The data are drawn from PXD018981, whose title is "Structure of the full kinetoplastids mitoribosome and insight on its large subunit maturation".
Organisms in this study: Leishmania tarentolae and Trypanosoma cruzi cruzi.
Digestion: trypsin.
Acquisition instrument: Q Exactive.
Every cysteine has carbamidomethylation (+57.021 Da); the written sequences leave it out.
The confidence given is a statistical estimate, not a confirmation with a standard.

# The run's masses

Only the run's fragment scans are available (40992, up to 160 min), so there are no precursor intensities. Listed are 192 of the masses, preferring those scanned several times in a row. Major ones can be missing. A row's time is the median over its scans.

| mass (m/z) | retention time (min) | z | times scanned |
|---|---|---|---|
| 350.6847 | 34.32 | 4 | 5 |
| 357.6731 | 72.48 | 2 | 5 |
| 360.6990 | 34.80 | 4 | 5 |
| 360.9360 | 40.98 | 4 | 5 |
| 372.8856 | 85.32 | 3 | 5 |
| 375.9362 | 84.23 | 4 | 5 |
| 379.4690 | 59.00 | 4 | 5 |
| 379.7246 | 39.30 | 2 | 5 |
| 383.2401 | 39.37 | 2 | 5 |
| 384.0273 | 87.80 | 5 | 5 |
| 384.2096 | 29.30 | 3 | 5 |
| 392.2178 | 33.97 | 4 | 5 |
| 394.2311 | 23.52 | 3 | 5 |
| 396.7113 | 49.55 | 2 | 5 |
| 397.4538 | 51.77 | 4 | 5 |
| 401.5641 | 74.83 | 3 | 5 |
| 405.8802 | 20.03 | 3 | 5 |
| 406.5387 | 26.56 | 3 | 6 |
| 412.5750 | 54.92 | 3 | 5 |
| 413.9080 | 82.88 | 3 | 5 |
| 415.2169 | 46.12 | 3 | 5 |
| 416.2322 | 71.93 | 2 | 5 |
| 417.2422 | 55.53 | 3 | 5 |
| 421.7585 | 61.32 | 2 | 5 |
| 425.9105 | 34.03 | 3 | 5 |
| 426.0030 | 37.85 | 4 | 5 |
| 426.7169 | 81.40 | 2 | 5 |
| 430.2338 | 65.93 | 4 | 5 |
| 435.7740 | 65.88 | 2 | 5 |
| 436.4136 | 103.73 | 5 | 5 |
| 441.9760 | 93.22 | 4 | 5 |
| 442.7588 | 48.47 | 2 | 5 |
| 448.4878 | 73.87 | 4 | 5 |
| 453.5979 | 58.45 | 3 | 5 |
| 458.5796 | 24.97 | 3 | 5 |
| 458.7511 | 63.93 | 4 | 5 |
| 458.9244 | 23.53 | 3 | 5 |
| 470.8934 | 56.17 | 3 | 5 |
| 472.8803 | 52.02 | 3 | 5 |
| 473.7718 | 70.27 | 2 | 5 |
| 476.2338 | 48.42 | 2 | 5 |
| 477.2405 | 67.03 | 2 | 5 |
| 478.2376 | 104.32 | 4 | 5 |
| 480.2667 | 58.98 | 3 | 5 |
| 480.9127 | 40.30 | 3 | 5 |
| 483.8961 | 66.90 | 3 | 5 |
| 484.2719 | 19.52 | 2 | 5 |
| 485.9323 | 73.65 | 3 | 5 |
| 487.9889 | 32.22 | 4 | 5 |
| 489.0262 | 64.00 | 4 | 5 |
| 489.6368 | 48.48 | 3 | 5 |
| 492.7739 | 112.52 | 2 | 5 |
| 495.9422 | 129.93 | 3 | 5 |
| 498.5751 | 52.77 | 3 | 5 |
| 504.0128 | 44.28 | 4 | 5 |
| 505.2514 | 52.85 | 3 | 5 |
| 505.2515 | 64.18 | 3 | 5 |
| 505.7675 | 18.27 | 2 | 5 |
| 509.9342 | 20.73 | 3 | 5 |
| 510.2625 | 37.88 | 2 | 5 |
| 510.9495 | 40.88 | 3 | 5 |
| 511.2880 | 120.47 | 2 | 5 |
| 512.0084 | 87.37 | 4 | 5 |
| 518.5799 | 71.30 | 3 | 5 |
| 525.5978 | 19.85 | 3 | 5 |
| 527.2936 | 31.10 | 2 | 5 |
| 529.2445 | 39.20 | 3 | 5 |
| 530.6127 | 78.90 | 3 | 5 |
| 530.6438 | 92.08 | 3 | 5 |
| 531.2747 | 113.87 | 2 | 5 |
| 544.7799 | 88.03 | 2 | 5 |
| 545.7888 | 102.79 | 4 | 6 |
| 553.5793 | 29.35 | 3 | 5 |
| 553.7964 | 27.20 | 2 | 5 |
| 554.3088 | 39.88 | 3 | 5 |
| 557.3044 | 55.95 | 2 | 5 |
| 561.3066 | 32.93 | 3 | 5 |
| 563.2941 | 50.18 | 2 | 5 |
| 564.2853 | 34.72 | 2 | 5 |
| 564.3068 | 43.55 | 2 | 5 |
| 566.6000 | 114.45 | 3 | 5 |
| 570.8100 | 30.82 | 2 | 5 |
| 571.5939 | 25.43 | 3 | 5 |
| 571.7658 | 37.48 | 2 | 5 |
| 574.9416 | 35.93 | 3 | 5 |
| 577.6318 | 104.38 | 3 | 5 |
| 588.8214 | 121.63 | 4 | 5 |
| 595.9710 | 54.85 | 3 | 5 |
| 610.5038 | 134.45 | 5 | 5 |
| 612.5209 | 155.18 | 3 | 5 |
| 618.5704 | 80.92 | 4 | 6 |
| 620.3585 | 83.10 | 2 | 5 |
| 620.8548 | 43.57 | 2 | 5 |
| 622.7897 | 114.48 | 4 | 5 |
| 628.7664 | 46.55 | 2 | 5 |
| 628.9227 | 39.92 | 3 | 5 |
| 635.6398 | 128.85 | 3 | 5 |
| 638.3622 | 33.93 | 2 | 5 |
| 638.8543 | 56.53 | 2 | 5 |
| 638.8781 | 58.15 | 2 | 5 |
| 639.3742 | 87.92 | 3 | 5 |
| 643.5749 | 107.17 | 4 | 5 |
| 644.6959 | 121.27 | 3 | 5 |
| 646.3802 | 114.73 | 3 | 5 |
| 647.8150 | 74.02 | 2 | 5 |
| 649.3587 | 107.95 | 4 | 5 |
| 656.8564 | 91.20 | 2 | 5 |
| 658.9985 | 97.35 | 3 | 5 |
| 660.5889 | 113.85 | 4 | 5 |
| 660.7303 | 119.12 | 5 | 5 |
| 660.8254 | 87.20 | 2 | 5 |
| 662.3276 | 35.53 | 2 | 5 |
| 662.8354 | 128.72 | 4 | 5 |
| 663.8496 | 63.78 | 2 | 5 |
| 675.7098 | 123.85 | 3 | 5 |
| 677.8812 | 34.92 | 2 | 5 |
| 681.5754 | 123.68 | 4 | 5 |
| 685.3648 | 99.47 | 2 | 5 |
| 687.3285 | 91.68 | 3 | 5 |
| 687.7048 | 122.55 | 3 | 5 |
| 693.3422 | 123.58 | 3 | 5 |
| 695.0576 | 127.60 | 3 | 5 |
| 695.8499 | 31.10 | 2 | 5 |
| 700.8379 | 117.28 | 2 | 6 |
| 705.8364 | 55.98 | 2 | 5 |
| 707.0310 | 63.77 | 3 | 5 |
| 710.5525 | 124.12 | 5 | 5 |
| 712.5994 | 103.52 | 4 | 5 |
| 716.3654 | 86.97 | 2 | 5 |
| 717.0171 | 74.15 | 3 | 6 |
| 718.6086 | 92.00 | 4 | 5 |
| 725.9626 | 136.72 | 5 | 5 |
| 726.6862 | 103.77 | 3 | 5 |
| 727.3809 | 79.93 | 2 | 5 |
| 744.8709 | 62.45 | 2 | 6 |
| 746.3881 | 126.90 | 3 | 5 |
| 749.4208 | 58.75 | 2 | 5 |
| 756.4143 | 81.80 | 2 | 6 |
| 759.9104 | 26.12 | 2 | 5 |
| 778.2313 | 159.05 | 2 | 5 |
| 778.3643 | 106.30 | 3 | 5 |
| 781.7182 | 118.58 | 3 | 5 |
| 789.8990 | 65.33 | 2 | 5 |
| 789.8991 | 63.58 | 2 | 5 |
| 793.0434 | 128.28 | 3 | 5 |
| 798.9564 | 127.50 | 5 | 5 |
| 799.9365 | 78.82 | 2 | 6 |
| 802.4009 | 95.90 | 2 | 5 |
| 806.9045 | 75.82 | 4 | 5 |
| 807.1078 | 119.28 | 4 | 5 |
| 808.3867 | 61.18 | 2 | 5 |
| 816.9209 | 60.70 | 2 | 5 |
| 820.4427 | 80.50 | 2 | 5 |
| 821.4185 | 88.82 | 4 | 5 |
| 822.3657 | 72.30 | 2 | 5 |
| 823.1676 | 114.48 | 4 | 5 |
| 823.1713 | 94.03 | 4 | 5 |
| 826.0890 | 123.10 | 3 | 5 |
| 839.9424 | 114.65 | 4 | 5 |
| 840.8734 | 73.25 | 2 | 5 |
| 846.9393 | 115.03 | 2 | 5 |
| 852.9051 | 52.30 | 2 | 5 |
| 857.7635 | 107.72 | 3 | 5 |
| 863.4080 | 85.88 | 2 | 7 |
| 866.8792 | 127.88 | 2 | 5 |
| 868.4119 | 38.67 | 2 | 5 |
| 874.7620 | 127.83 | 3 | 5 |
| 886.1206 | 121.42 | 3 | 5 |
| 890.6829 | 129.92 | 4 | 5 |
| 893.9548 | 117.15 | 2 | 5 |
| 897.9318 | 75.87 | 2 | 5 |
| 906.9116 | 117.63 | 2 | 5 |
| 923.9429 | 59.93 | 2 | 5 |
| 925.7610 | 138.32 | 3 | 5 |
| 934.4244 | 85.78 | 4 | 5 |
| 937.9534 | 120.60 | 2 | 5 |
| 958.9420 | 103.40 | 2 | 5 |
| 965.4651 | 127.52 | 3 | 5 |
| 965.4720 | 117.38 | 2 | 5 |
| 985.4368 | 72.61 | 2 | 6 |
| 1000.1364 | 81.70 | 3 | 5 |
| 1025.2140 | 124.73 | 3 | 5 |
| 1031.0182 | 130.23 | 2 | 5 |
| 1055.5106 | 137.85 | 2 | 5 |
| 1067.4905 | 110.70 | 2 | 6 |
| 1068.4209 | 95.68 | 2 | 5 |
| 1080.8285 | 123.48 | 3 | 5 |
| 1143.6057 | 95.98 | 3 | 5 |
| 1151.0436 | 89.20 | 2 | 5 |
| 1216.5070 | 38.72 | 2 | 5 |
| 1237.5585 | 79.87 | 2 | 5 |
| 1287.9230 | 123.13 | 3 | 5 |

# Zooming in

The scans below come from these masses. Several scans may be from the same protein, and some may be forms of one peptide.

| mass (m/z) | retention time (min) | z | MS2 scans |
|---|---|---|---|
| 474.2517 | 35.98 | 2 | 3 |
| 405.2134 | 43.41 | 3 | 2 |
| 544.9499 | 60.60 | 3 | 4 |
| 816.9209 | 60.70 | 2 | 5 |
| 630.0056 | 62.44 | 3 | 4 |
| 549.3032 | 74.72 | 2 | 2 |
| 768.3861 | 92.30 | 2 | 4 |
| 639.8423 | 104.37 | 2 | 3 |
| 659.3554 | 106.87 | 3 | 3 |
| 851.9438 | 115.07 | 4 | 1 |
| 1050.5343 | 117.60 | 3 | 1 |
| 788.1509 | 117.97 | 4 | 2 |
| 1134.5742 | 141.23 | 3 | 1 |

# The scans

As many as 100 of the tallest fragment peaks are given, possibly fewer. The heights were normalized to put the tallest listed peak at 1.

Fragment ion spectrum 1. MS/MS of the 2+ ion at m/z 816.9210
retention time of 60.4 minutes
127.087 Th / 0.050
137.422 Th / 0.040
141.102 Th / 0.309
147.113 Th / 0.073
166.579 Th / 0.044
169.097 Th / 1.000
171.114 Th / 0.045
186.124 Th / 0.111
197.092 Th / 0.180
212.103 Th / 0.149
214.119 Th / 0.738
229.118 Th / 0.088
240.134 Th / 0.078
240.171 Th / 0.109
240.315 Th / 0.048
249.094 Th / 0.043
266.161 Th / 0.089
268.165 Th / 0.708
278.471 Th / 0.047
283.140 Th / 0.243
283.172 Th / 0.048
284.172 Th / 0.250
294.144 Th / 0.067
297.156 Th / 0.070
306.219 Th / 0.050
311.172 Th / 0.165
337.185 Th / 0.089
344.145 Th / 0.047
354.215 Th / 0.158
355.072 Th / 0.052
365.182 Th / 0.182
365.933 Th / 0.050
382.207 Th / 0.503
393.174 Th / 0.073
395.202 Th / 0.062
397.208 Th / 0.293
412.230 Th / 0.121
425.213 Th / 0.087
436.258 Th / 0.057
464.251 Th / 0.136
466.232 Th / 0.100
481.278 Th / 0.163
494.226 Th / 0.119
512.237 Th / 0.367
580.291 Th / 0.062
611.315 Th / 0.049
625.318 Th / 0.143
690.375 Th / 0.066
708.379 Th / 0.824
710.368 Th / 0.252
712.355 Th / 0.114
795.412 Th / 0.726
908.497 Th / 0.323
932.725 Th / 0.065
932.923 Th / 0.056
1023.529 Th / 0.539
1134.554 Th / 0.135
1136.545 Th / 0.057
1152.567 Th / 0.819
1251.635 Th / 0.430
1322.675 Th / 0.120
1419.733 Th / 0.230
Top hit: VNPAVEDLSPAQQHK (firm)
Protein: Uncharacterized protein (LtaPh_2206691, A0A640KGV0)
Fragment matches:
m/z 141.102: int. PA-CO
m/z 147.113: y1
m/z 169.097: int. PA
m/z 171.114: int. AV
m/z 186.124: a2
m/z 197.092: b2-NH3
m/z 212.103: int. NP
m/z 214.119: b2
m/z 229.118: int. VE
m/z 266.161: y2-H2O
m/z 268.165: int. PAV
m/z 283.140: int. NPA
m/z 284.172: y2
m/z 294.144: b3-NH3
m/z 297.156: int. PAQ
m/z 311.172: b3
m/z 344.145: int. VED
m/z 354.215: a4
m/z 365.182: b4-NH3
m/z 382.207: b4
m/z 395.202: y3-NH3
m/z 397.208: int. PAVE
m/z 412.230: y3
m/z 425.213: int. PAQQ
m/z 464.251: b5-NH3
m/z 481.278: b5
m/z 512.237: int. PAVED
m/z 625.318: int. PAVEDL
m/z 708.379: y6
m/z 710.368: y13^2
m/z 795.412: y7
m/z 908.497: y8
m/z 1023.529: y9
m/z 1134.554: y10-H2O
m/z 1152.567: y10
m/z 1251.635: y11
m/z 1322.675: y12
m/z 1419.733: y13

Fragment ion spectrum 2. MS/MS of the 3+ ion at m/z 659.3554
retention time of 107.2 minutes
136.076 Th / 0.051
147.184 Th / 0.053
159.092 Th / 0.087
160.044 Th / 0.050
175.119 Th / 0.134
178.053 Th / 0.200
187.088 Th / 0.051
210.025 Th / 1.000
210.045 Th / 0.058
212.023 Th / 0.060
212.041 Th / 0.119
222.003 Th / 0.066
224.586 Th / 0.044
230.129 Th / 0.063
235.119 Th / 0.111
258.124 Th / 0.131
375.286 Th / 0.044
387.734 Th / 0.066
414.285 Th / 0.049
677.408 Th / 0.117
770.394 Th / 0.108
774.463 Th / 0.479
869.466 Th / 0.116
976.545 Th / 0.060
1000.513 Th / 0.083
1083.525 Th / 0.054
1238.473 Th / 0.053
Top hit: AWAGRVEVMTTPGGFLKR (good)
Protein: Uncharacterized protein (LtaPh_2206691, A0A640KGV0)
Fragment matches:
m/z 159.092: immonium W
m/z 175.119: y1
m/z 230.129: a2
m/z 258.124: b2
m/z 387.734: y7^2
m/z 677.408: y6
m/z 770.394: b7
m/z 774.463: y7
m/z 869.466: b8
m/z 1000.513: b9

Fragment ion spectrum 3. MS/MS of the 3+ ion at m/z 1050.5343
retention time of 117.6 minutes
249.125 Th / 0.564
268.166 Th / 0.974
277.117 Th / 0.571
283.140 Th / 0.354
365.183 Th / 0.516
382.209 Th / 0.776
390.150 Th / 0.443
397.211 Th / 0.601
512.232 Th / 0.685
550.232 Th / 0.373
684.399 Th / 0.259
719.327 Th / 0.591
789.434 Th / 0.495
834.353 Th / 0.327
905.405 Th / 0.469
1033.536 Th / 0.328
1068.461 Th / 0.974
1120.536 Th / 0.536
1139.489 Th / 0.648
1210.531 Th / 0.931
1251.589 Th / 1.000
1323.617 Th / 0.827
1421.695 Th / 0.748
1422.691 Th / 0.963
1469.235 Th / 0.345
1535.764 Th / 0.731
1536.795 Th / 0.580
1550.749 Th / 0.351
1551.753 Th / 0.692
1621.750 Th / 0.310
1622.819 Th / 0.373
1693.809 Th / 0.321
Top hit: VNPAVEDLSPAQQHKLVLAAYADACQQGR (good)
Protein: Uncharacterized protein (LtaPh_2206691, A0A640KGV0)
Fragment matches:
m/z 268.166: int. PAV
m/z 283.140: int. NPA
m/z 365.183: b4-NH3
m/z 382.209: b4
m/z 397.211: int. PAVE
m/z 719.327: y6
m/z 834.353: y7
m/z 905.405: y8
m/z 1068.461: y9
m/z 1139.489: y10
m/z 1210.531: y11
m/z 1323.617: y12
m/z 1422.691: y13
m/z 1535.764: y14

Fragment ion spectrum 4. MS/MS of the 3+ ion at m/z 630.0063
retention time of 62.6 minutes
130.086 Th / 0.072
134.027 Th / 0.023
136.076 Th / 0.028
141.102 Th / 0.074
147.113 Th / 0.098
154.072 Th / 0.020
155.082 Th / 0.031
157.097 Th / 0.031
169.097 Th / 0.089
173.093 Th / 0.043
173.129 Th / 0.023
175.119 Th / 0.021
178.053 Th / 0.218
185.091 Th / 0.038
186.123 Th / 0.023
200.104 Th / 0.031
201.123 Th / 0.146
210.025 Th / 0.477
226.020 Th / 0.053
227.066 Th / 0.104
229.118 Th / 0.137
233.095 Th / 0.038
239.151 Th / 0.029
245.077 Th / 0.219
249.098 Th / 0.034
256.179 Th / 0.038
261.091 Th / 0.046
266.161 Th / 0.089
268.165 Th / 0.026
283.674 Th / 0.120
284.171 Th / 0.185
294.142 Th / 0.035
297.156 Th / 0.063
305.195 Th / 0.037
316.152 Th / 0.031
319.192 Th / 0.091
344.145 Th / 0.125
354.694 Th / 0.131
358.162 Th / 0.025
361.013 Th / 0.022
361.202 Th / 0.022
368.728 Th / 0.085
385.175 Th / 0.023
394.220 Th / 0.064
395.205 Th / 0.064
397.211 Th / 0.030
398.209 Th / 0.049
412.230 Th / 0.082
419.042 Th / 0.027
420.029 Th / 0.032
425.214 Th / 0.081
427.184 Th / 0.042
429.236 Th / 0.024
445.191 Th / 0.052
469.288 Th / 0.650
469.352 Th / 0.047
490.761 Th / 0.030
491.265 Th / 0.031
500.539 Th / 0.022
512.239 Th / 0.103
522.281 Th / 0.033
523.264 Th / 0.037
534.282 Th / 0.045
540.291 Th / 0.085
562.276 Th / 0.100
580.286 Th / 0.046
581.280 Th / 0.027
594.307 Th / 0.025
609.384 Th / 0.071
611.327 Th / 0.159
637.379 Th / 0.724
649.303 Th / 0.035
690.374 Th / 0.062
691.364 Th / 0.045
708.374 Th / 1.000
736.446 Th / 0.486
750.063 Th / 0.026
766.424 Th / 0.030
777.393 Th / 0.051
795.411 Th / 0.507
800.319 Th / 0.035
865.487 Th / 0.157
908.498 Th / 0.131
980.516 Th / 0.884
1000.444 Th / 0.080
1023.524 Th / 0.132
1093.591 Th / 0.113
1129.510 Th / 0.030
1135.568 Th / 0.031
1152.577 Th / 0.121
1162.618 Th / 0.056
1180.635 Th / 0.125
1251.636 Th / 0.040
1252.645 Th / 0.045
Against scan 1, the neutral mass is about 255.17 Da heavier. Shared peaks include that scan's y2, y3, y6, y7, y8, y9, y10 and y11. Shifted by that mass: that scan's b2 to 469.288 (b4 here), b4 to 637.379 (b6 here), b5 to 736.446 (b7 here).
Top hit: VRVNPAVEDLSPAQQHK (firm)
Protein: Uncharacterized protein (LtaPh_2206691, A0A640KGV0)
Fragment matches:
m/z 130.086: y1-NH3
m/z 141.102: int. PA-CO
m/z 147.113: y1
m/z 157.097: int. SP-CO
m/z 169.097: int. PA
m/z 173.129: int. LS-CO
m/z 185.091: int. SP
m/z 200.104: int. AQ
m/z 201.123: int. LS
m/z 227.066: int. ED-H2O
m/z 229.118: int. VE
m/z 239.151: b2-NH3
m/z 245.077: int. ED
m/z 256.179: b2
m/z 266.161: y2-H2O
m/z 268.165: int. PAV
m/z 283.674: b5^2
m/z 284.171: y2
m/z 297.156: int. PAQ
m/z 316.152: int. DLS
m/z 319.192: b6^2
m/z 344.145: int. VED
m/z 354.694: y6^2
m/z 358.162: int. EDL
m/z 368.728: b7^2
m/z 394.220: y3-H2O
m/z 395.205: y3-NH3
m/z 397.211: int. PAVE
m/z 398.209: y7^2
m/z 412.230: y3
m/z 425.214: int. PAQQ
m/z 445.191: int. EDLS
m/z 469.288: b4
m/z 490.761: b9^2
m/z 491.265: b9^2 iso1
m/z 512.239: int. PAVED
m/z 522.281: y4-H2O
m/z 523.264: y4-NH3
m/z 540.291: y4
m/z 562.276: int. PAQQH
m/z 594.307: y5-NH3
m/z 609.384: a6
m/z 611.327: y5
m/z 637.379: b6
m/z 708.374: y6
m/z 736.446: b7
m/z 777.393: y7-H2O
m/z 795.411: y7
m/z 865.487: b8
m/z 908.498: y8
m/z 980.516: b9
m/z 1023.524: y9
m/z 1093.591: b10
m/z 1152.577: y10
m/z 1162.618: b11-H2O
m/z 1180.635: b11
m/z 1251.636: y11
m/z 1252.645: y11 iso1

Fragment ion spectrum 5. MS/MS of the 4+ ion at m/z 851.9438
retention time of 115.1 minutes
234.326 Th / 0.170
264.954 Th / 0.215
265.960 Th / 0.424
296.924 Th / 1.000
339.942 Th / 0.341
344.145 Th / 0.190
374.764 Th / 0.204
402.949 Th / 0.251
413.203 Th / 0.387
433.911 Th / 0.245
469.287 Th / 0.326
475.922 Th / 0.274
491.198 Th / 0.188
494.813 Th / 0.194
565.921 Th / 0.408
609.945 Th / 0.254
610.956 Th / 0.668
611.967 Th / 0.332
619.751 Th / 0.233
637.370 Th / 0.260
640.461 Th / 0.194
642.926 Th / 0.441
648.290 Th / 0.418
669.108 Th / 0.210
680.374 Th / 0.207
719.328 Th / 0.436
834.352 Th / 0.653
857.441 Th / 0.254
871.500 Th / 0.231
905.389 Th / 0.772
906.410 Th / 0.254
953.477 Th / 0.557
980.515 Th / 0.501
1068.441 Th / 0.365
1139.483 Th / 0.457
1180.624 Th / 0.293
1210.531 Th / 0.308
Relative to scan 3, this peptide measures about 255.17 Da heavier. The peaks in common include scan 3's y6, y7, y8, y9, y10 and y11. Shifted by that mass: that scan's b4 to 637.370 (b6 here).
Top hit: VRVNPAVEDLSPAQQHKLVLAAYADACQQGR (good)
Protein: Uncharacterized protein (LtaPh_2206691, A0A640KGV0)
Fragment matches:
m/z 344.145: int. VED
m/z 413.203: int. DLSP
m/z 469.287: b4
m/z 637.370: b6
m/z 648.290: y5
m/z 719.328: y6
m/z 834.352: y7
m/z 905.389: y8
m/z 980.515: b9
m/z 1068.441: y9
m/z 1139.483: y10
m/z 1180.624: b11
m/z 1210.531: y11

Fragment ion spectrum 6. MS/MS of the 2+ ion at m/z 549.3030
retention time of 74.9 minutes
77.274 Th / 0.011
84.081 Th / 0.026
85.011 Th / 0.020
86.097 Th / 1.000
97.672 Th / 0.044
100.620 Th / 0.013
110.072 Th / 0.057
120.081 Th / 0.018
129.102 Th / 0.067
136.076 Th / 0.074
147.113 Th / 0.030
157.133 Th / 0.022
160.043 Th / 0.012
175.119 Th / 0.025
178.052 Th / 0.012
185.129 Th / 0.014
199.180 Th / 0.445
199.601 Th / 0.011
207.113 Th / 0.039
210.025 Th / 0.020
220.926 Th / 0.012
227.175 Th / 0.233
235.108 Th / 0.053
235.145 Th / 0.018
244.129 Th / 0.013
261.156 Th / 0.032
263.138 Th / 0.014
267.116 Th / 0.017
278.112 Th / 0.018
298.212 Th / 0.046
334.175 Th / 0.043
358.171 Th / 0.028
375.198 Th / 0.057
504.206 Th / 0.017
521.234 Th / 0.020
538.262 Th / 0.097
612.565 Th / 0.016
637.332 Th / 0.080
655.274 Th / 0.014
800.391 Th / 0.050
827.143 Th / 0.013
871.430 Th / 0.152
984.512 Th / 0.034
Top hit: ILAYVYNNK (firm)
Protein: Uncharacterized protein (LtaPh_2206691, A0A640KGV0)
Fragment matches:
m/z 84.081: immonium K-NH3
m/z 86.097: immonium L/I
m/z 129.102: y1-H2O
m/z 136.076: immonium Y
m/z 147.113: y1
m/z 157.133: int. LA-CO
m/z 185.129: int. LA
m/z 199.180: a2
m/z 207.113: int. AY-CO
m/z 227.175: b2
m/z 235.108: int. AY
m/z 235.145: int. YV-CO
m/z 244.129: y2-NH3
m/z 261.156: y2
m/z 263.138: int. YV
m/z 278.112: int. YN
m/z 298.212: b3
m/z 334.175: int. AYV
m/z 358.171: y3-NH3
m/z 375.198: y3
m/z 521.234: y4-NH3
m/z 538.262: y4
m/z 637.332: y5
m/z 800.391: y6
m/z 871.430: y7
m/z 984.512: y8

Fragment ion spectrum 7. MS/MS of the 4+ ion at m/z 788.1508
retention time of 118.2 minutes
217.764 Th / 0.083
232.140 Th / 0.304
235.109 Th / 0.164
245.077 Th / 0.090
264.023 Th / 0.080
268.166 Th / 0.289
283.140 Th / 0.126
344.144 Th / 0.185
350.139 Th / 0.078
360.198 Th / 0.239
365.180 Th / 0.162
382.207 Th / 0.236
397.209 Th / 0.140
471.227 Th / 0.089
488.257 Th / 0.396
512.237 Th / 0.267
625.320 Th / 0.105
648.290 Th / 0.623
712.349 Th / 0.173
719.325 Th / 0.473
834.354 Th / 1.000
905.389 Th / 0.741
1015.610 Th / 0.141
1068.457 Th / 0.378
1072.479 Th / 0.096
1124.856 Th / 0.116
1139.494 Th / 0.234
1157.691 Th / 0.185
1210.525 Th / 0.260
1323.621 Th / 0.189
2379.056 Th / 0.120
The same neutral mass as scan 3, at another charge. Recurring here: that scan's b4, y6, y7, y8, y9, y10, y11 and y12.
Top hit: VNPAVEDLSPAQQHKLVLAAYADACQQGR (good)
Protein: Uncharacterized protein (LtaPh_2206691, A0A640KGV0)
Fragment matches:
m/z 232.140: y2
m/z 235.109: int. AY
m/z 245.077: int. ED
m/z 268.166: int. PAV
m/z 283.140: int. NPA
m/z 344.144: int. VED
m/z 360.198: y3
m/z 365.180: b4-NH3
m/z 382.207: b4
m/z 397.209: int. PAVE
m/z 471.227: y4-NH3
m/z 488.257: y4
m/z 512.237: int. PAVED
m/z 625.320: int. PAVEDL
m/z 648.290: y5
m/z 719.325: y6
m/z 834.354: y7
m/z 905.389: y8
m/z 1068.457: y9
m/z 1139.494: y10
m/z 1210.525: y11
m/z 1323.621: y12

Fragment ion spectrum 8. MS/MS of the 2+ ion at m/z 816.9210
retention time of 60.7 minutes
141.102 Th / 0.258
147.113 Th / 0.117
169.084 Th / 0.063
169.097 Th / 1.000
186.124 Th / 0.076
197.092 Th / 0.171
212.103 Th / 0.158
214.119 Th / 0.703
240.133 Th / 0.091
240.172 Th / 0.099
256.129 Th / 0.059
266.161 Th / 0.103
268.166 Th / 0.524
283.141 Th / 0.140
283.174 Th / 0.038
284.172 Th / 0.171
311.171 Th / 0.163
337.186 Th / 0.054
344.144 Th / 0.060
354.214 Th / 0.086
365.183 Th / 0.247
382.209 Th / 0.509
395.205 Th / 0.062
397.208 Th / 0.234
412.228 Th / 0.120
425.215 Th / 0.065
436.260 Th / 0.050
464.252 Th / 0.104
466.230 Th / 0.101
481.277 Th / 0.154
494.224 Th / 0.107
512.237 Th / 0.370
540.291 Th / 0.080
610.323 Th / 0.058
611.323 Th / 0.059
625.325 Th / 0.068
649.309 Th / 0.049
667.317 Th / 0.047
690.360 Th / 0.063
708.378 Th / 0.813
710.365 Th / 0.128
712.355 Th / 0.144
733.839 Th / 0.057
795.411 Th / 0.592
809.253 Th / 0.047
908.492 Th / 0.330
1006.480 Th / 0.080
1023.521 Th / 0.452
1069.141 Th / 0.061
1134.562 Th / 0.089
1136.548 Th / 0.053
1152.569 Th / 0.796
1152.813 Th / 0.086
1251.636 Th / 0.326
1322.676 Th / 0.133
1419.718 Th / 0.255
The same precursor as scan 1 and at about the same time. Recurring here: that scan's y7, y8, y9, y10, y11, y12, y13 and y13^2.
Top hit: VNPAVEDLSPAQQHK (firm)
Protein: Uncharacterized protein (LtaPh_2206691, A0A640KGV0)
Fragment matches:
m/z 141.102: int. PA-CO
m/z 147.113: y1
m/z 169.097: int. PA
m/z 186.124: a2
m/z 197.092: b2-NH3
m/z 212.103: int. NP
m/z 214.119: b2
m/z 256.129: int. SPA
m/z 266.161: y2-H2O
m/z 268.166: int. PAV
m/z 283.141: int. NPA
m/z 283.174: a3
m/z 284.172: y2
m/z 311.171: b3
m/z 344.144: int. VED
m/z 354.214: a4
m/z 365.183: b4-NH3
m/z 382.209: b4
m/z 395.205: y3-NH3
m/z 397.208: int. PAVE
m/z 412.228: y3
m/z 425.215: int. PAQQ
m/z 464.252: b5-NH3
m/z 481.277: b5
m/z 512.237: int. PAVED
m/z 540.291: y4
m/z 610.323: b6
m/z 611.323: y5
m/z 708.378: y6
m/z 710.365: y13^2
m/z 795.411: y7
m/z 908.492: y8
m/z 1023.521: y9
m/z 1134.562: y10-H2O
m/z 1152.569: y10
m/z 1251.636: y11
m/z 1322.676: y12
m/z 1419.718: y13

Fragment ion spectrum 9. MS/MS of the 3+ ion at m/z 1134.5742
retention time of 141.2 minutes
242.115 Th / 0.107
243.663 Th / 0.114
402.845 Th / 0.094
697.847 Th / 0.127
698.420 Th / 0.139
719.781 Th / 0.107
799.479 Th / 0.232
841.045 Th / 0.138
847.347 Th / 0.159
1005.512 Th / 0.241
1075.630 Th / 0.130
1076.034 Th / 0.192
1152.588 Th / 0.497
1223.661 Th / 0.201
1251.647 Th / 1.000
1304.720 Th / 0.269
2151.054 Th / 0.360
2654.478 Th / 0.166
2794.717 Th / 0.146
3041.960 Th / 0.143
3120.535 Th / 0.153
Top hit: none found

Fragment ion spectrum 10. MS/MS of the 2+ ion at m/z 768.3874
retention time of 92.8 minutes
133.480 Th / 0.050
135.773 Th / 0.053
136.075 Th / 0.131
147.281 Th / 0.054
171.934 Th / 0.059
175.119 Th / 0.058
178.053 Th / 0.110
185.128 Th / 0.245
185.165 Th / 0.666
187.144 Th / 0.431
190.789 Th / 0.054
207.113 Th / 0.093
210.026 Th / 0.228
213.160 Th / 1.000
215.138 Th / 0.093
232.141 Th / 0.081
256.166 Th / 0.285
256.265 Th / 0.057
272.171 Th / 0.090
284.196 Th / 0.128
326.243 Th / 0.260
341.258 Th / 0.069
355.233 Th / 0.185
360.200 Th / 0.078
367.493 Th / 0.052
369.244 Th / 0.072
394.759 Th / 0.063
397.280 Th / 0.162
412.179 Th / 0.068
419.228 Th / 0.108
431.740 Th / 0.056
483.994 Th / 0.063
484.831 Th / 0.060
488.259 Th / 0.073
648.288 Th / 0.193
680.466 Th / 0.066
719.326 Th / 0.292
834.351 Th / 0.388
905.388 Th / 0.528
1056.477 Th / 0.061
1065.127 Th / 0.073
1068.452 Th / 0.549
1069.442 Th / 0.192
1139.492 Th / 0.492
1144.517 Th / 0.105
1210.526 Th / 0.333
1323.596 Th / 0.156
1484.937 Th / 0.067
Compared with scan 7, this peptide measures about 1613.81 Da lighter. The peaks in common include scan 7's y4, y5, y6, y7, y8, y9, y10 and y11.
Top hit: LVLAAYADACQQGR (firm)
Protein: Uncharacterized protein (LtaPh_2206691, A0A640KGV0)
Fragment matches:
m/z 136.075: immonium Y
m/z 175.119: y1
m/z 185.128: int. LA
m/z 185.165: a2
m/z 213.160: b2
m/z 232.141: y2
m/z 256.166: int. LAA
m/z 284.196: int. VLA
m/z 326.243: b3
m/z 355.233: int. VLAA
m/z 360.200: y3
m/z 397.280: b4
m/z 419.228: int. LAAY
m/z 488.259: y4
m/z 648.288: y5
m/z 719.326: y6
m/z 834.351: y7
m/z 905.388: y8
m/z 1068.452: y9
m/z 1139.492: y10
m/z 1210.526: y11

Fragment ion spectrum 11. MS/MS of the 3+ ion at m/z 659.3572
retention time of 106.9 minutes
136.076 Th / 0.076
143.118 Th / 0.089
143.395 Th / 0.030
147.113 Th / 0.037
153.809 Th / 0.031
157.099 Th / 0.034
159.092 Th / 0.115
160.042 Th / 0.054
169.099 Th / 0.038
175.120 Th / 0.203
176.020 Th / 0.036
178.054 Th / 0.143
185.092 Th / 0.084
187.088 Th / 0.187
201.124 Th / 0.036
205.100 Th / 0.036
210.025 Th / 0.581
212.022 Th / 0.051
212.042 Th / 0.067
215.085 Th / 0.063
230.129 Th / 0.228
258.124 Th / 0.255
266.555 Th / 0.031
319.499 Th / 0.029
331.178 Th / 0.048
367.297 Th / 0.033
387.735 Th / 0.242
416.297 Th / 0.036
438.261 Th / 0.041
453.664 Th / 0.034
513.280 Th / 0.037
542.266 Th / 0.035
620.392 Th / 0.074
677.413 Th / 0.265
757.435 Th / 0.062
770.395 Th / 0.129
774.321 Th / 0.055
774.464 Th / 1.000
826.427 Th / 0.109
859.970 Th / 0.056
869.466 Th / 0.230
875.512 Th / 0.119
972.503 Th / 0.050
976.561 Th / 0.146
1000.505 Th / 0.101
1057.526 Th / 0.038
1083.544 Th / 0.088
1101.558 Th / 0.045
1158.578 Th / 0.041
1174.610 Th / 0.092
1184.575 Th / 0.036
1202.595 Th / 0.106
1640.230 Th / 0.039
The same precursor as scan 2 and at about the same time. Shared peaks include that scan's b2, b7, b8, b9, y1, y6, y7 and y7^2.
Top hit: AWAGRVEVMTTPGGFLKR (firm)
Protein: Uncharacterized protein (LtaPh_2206691, A0A640KGV0)
Fragment matches:
m/z 159.092: immonium W
m/z 175.120: y1
m/z 230.129: a2
m/z 258.124: b2
m/z 387.735: y7^2
m/z 416.297: y3
m/z 438.261: y8^2
m/z 620.392: y5
m/z 677.413: y6
m/z 757.435: y7-NH3
m/z 770.395: b7
m/z 774.464: y7
m/z 859.970: y16^2
m/z 869.466: b8
m/z 875.512: y8
m/z 976.561: y9
m/z 1000.505: b9
m/z 1083.544: b10-H2O
m/z 1101.558: b10
m/z 1174.610: a11
m/z 1202.595: b11

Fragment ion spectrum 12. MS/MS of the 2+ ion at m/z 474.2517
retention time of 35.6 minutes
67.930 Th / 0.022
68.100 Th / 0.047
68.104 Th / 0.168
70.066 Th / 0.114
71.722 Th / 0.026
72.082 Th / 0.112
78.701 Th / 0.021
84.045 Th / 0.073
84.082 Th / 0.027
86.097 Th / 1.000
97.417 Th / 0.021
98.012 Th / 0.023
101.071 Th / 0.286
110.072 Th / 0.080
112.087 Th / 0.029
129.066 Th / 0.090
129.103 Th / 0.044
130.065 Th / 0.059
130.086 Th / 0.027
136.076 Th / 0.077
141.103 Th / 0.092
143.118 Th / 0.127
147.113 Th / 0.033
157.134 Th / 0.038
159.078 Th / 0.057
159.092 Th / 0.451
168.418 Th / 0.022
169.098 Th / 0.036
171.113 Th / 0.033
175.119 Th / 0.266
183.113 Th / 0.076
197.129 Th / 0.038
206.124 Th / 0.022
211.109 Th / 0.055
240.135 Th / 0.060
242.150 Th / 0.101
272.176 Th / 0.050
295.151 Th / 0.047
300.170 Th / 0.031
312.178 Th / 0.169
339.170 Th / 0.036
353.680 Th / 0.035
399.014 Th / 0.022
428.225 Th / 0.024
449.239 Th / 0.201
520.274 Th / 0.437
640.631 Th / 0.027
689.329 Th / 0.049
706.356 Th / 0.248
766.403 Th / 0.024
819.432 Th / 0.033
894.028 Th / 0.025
Top hit: GALWAHHR (firm)
Protein: Uncharacterized protein (LtaPh_2206691, A0A640KGV0)
Fragment matches:
m/z 86.097: immonium L/I
m/z 101.071: a2
m/z 110.072: immonium H
m/z 112.087: immonium R-NH3
m/z 129.066: b2
m/z 159.092: immonium W
m/z 175.119: y1
m/z 242.150: b3
m/z 272.176: int. LW-CO
m/z 295.151: y2-NH3
m/z 300.170: int. LW
m/z 312.178: y2
m/z 353.680: y5^2
m/z 428.225: b4
m/z 449.239: y3
m/z 520.274: y4
m/z 689.329: y5-NH3
m/z 706.356: y5
m/z 819.432: y6

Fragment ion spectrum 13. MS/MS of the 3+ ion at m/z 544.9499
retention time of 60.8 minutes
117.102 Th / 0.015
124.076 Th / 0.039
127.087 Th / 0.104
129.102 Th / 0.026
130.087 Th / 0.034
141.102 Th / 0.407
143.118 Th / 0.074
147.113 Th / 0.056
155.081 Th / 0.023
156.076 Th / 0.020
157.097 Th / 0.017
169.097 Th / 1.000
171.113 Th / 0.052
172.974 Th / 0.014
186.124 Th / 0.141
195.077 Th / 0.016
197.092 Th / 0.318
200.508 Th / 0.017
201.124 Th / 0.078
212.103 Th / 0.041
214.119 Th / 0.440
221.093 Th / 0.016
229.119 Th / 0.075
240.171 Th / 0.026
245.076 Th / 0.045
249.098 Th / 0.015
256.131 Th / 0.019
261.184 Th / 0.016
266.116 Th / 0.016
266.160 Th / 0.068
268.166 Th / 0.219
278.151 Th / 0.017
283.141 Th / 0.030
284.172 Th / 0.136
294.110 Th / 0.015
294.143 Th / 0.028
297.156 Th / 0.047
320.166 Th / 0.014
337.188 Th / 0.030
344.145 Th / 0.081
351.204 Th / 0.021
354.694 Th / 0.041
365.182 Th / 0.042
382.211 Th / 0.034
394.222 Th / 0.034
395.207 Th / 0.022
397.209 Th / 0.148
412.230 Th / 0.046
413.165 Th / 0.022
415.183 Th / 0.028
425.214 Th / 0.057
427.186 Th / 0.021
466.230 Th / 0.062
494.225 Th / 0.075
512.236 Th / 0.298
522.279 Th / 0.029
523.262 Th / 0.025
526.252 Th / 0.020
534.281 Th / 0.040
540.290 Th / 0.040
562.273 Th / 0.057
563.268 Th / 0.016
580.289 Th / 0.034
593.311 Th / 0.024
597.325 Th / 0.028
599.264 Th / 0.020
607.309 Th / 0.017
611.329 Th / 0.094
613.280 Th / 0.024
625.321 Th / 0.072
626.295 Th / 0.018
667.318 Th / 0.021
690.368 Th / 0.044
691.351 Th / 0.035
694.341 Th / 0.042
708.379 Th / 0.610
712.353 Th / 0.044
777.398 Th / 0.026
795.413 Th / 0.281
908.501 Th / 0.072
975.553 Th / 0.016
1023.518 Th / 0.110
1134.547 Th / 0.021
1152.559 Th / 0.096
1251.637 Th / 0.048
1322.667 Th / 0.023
The same neutral mass as scan 1, in a different charge state and at about the same time. The peaks in common include that scan's y3, y6, y7, y8, y9, y10, y11 and y12.
Top hit: VNPAVEDLSPAQQHK (firm)
Protein: Uncharacterized protein (LtaPh_2206691, A0A640KGV0)
Fragment matches:
m/z 129.102: y1-H2O
m/z 130.087: y1-NH3
m/z 141.102: int. PA-CO
m/z 143.118: int. AV-CO
m/z 147.113: y1
m/z 169.097: int. PA
m/z 171.113: int. AV
m/z 186.124: a2
m/z 197.092: b2-NH3
m/z 201.124: int. LS
m/z 212.103: int. NP
m/z 214.119: b2
m/z 229.119: int. VE
m/z 245.076: int. ED
m/z 256.131: int. SPA
m/z 266.160: y2-H2O
m/z 268.166: int. PAV
m/z 283.141: int. NPA
m/z 284.172: y2
m/z 294.143: b3-NH3
m/z 297.156: int. PAQ
m/z 344.145: int. VED
m/z 354.694: y6^2
m/z 365.182: b4-NH3
m/z 382.211: b4
m/z 394.222: y3-H2O
m/z 395.207: y3-NH3
m/z 397.209: int. PAVE
m/z 412.230: y3
m/z 415.183: int. AVED
m/z 425.214: int. PAQQ
m/z 512.236: int. PAVED
m/z 522.279: y4-H2O
m/z 523.262: y4-NH3
m/z 540.290: y4
m/z 562.273: int. PAQQH
m/z 611.329: y5
m/z 625.321: int. PAVEDL
m/z 691.351: y6-NH3
m/z 708.379: y6
m/z 777.398: y7-H2O
m/z 795.413: y7
m/z 908.501: y8
m/z 1023.518: y9
m/z 1134.547: y10-H2O
m/z 1152.559: y10
m/z 1251.637: y11
m/z 1322.667: y12

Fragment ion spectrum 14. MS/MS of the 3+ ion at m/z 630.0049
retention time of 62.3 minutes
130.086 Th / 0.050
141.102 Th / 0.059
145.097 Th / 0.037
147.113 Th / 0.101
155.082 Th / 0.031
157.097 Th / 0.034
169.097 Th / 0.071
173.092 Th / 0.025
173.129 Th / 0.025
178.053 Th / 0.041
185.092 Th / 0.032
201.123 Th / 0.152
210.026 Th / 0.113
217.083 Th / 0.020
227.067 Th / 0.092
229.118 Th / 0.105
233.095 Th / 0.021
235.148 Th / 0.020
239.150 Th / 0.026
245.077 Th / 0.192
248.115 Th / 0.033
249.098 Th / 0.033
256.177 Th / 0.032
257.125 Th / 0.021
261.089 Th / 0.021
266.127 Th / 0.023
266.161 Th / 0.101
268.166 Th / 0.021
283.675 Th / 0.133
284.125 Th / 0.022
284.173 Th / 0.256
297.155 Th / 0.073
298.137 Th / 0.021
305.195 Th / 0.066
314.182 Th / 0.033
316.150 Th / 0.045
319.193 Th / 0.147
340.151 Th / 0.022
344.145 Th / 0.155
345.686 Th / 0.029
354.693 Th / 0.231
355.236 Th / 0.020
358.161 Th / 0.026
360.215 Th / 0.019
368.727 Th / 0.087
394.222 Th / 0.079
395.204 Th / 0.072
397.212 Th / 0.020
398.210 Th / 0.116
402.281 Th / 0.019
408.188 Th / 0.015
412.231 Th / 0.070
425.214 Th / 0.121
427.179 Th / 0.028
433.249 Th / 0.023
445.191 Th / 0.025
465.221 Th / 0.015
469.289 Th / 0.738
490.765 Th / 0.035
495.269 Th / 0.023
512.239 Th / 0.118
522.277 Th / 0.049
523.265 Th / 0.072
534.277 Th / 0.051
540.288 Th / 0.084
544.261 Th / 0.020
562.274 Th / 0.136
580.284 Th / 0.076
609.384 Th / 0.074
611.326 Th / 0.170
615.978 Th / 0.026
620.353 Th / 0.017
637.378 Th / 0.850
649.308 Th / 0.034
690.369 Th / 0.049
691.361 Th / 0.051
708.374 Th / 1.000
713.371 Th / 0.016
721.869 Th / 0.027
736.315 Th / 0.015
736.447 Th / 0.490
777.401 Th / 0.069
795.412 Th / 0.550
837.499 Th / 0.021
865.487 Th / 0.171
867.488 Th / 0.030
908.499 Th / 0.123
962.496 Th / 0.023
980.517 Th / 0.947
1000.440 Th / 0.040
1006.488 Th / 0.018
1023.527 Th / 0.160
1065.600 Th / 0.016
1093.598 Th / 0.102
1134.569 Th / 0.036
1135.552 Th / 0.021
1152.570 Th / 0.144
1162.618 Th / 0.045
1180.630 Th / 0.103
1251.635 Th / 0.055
Same precursor as scan 4 and at about the same time. Recurring here: that scan's y6, y6^2, y7, y7^2, y8, y9, y10 and y11.
Top hit: VRVNPAVEDLSPAQQHK (firm)
Protein: Uncharacterized protein (LtaPh_2206691, A0A640KGV0)
Fragment matches:
m/z 130.086: y1-NH3
m/z 141.102: int. PA-CO
m/z 147.113: y1
m/z 157.097: int. SP-CO
m/z 169.097: int. PA
m/z 173.129: int. LS-CO
m/z 185.092: int. SP
m/z 201.123: int. LS
m/z 217.083: int. ED-CO
m/z 227.067: int. ED-H2O
m/z 229.118: int. VE
m/z 235.148: b4^2
m/z 239.150: b2-NH3
m/z 245.077: int. ED
m/z 256.177: b2
m/z 257.125: int. QQ
m/z 266.127: int. QH
m/z 266.161: y2-H2O
m/z 268.166: int. PAV
m/z 283.675: b5^2
m/z 284.173: y2
m/z 297.155: int. PAQ
m/z 298.137: int. DLS-H2O
m/z 316.150: int. DLS
m/z 319.193: b6^2
m/z 340.151: int. EDL-H2O
m/z 344.145: int. VED
m/z 354.693: y6^2
m/z 358.161: int. EDL
m/z 360.215: b7-NH3^2
m/z 368.727: b7^2
m/z 394.222: y3-H2O
m/z 395.204: y3-NH3
m/z 398.210: y7^2
m/z 412.231: y3
m/z 425.214: int. PAQQ
m/z 433.249: b8^2
m/z 445.191: int. EDLS
m/z 465.221: int. AQQH
m/z 469.289: b4
m/z 490.765: b9^2
m/z 512.239: int. PAVED
m/z 522.277: y4-H2O
m/z 523.265: y4-NH3
m/z 540.288: y4
m/z 562.274: int. PAQQH
m/z 609.384: a6
m/z 611.326: y5
m/z 620.353: b6-NH3
m/z 637.378: b6
m/z 708.374: y6
m/z 736.447: b7
m/z 777.401: y7-H2O
m/z 795.412: y7
m/z 837.499: a8
m/z 865.487: b8
m/z 908.499: y8
m/z 980.517: b9
m/z 1006.488: y9-NH3
m/z 1023.527: y9
m/z 1065.600: a10
m/z 1093.598: b10
m/z 1152.570: y10
m/z 1162.618: b11-H2O
m/z 1180.630: b11
m/z 1251.635: y11

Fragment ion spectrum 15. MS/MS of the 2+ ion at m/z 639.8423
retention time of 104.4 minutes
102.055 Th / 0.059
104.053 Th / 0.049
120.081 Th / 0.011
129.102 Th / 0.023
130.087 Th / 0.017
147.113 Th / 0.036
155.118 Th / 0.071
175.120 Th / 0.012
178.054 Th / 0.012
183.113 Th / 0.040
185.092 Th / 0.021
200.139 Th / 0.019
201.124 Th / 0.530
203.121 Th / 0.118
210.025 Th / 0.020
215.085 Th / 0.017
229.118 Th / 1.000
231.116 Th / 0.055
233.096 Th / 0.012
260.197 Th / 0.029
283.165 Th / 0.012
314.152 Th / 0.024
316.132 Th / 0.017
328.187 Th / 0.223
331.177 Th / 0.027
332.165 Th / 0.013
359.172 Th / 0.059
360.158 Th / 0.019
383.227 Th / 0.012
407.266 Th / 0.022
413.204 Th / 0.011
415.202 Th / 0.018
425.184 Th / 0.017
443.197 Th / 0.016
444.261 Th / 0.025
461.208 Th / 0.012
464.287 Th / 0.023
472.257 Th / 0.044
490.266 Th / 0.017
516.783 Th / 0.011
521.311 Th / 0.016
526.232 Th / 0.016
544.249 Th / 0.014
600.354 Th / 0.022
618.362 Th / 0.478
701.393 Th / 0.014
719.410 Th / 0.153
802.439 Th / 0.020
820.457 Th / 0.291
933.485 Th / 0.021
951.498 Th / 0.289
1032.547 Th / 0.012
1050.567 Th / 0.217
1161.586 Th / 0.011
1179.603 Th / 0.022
Top hit: VEVMTTPGGFLK (firm)
Protein: Uncharacterized protein (LtaPh_2206691, A0A640KGV0)
Fragment matches:
m/z 102.055: immonium E
m/z 104.053: immonium M
m/z 120.081: immonium F
m/z 129.102: y1-H2O
m/z 130.087: y1-NH3
m/z 147.113: y1
m/z 201.124: a2
m/z 203.121: int. VM-CO
m/z 215.085: int. MT-H2O
m/z 229.118: b2
m/z 231.116: int. VM
m/z 233.096: int. MT
m/z 260.197: y2
m/z 314.152: int. VMT-H2O
m/z 328.187: b3
m/z 332.165: int. VMT
m/z 359.172: int. PGGF
m/z 360.158: int. EVM
m/z 407.266: y3
m/z 461.208: int. EVMT
m/z 464.287: y4
m/z 472.257: int. PGGFL
m/z 516.783: y10-H2O^2
m/z 521.311: y5
m/z 618.362: y6
m/z 701.393: y7-H2O
m/z 719.410: y7
m/z 802.439: y8-H2O
m/z 820.457: y8
m/z 933.485: y9-H2O
m/z 951.498: y9
m/z 1032.547: y10-H2O
m/z 1050.567: y10
m/z 1179.603: y11

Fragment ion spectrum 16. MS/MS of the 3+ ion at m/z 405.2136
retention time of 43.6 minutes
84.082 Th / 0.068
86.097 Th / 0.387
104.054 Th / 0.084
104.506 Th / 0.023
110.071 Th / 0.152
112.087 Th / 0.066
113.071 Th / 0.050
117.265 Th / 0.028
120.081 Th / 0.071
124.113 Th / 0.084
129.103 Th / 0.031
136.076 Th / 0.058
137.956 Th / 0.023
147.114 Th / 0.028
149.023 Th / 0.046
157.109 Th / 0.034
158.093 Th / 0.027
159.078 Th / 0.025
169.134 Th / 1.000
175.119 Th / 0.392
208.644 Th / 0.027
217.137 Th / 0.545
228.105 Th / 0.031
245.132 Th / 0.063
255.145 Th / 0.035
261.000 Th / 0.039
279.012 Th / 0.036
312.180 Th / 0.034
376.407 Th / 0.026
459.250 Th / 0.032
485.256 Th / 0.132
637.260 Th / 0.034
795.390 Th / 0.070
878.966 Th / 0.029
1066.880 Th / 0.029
Top hit: LMPERQFHR (firm)
Protein: Uncharacterized protein (LtaPh_2206691, A0A640KGV0)
Fragment matches:
m/z 86.097: immonium L/I
m/z 104.054: immonium M
m/z 110.071: immonium H
m/z 112.087: immonium R-NH3
m/z 120.081: immonium F
m/z 157.109: y1-H2O
m/z 158.093: y1-NH3
m/z 175.119: y1
m/z 217.137: a2
m/z 245.132: b2
m/z 312.180: y2
m/z 459.250: y3
m/z 485.256: y7^2
m/z 795.390: int. PERQFH

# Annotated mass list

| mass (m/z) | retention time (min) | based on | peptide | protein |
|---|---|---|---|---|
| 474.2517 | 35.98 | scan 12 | GALWAHHR | Uncharacterized protein (A0A640KGV0) |
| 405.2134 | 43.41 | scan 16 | LMPERQFHR | Uncharacterized protein (A0A640KGV0) |
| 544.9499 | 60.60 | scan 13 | VNPAVEDLSPAQQHK | Uncharacterized protein (A0A640KGV0) |
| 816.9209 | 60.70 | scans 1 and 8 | VNPAVEDLSPAQQHK | Uncharacterized protein (A0A640KGV0) |
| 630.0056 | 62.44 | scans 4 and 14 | VRVNPAVEDLSPAQQHK | Uncharacterized protein (A0A640KGV0) |
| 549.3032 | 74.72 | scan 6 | ILAYVYNNK | Uncharacterized protein (A0A640KGV0) |
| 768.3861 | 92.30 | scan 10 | LVLAAYADACQQGR | Uncharacterized protein (A0A640KGV0) |
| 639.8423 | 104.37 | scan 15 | VEVMTTPGGFLK | Uncharacterized protein (A0A640KGV0) |
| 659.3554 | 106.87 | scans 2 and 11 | AWAGRVEVMTTPGGFLKR | Uncharacterized protein (A0A640KGV0) |
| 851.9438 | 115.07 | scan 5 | VRVNPAVEDLSPAQQHKLVLAAYADACQQGR | Uncharacterized protein (A0A640KGV0) |
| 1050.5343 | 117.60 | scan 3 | VNPAVEDLSPAQQHKLVLAAYADACQQGR | Uncharacterized protein (A0A640KGV0) |
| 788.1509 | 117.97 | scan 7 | VNPAVEDLSPAQQHKLVLAAYADACQQGR | Uncharacterized protein (A0A640KGV0) |
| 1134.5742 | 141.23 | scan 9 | unknown | - |

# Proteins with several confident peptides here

- Scans 1, 2, 3, 4, 5, 6, 7, 8, 10, 11, 12, 13, 14, 15 and 16: 10 peptides of Uncharacterized protein (LtaPh_2206691, A0A640KGV0). These scans cover residues 13-20, 22-39 and 55-103 of its 302 residues.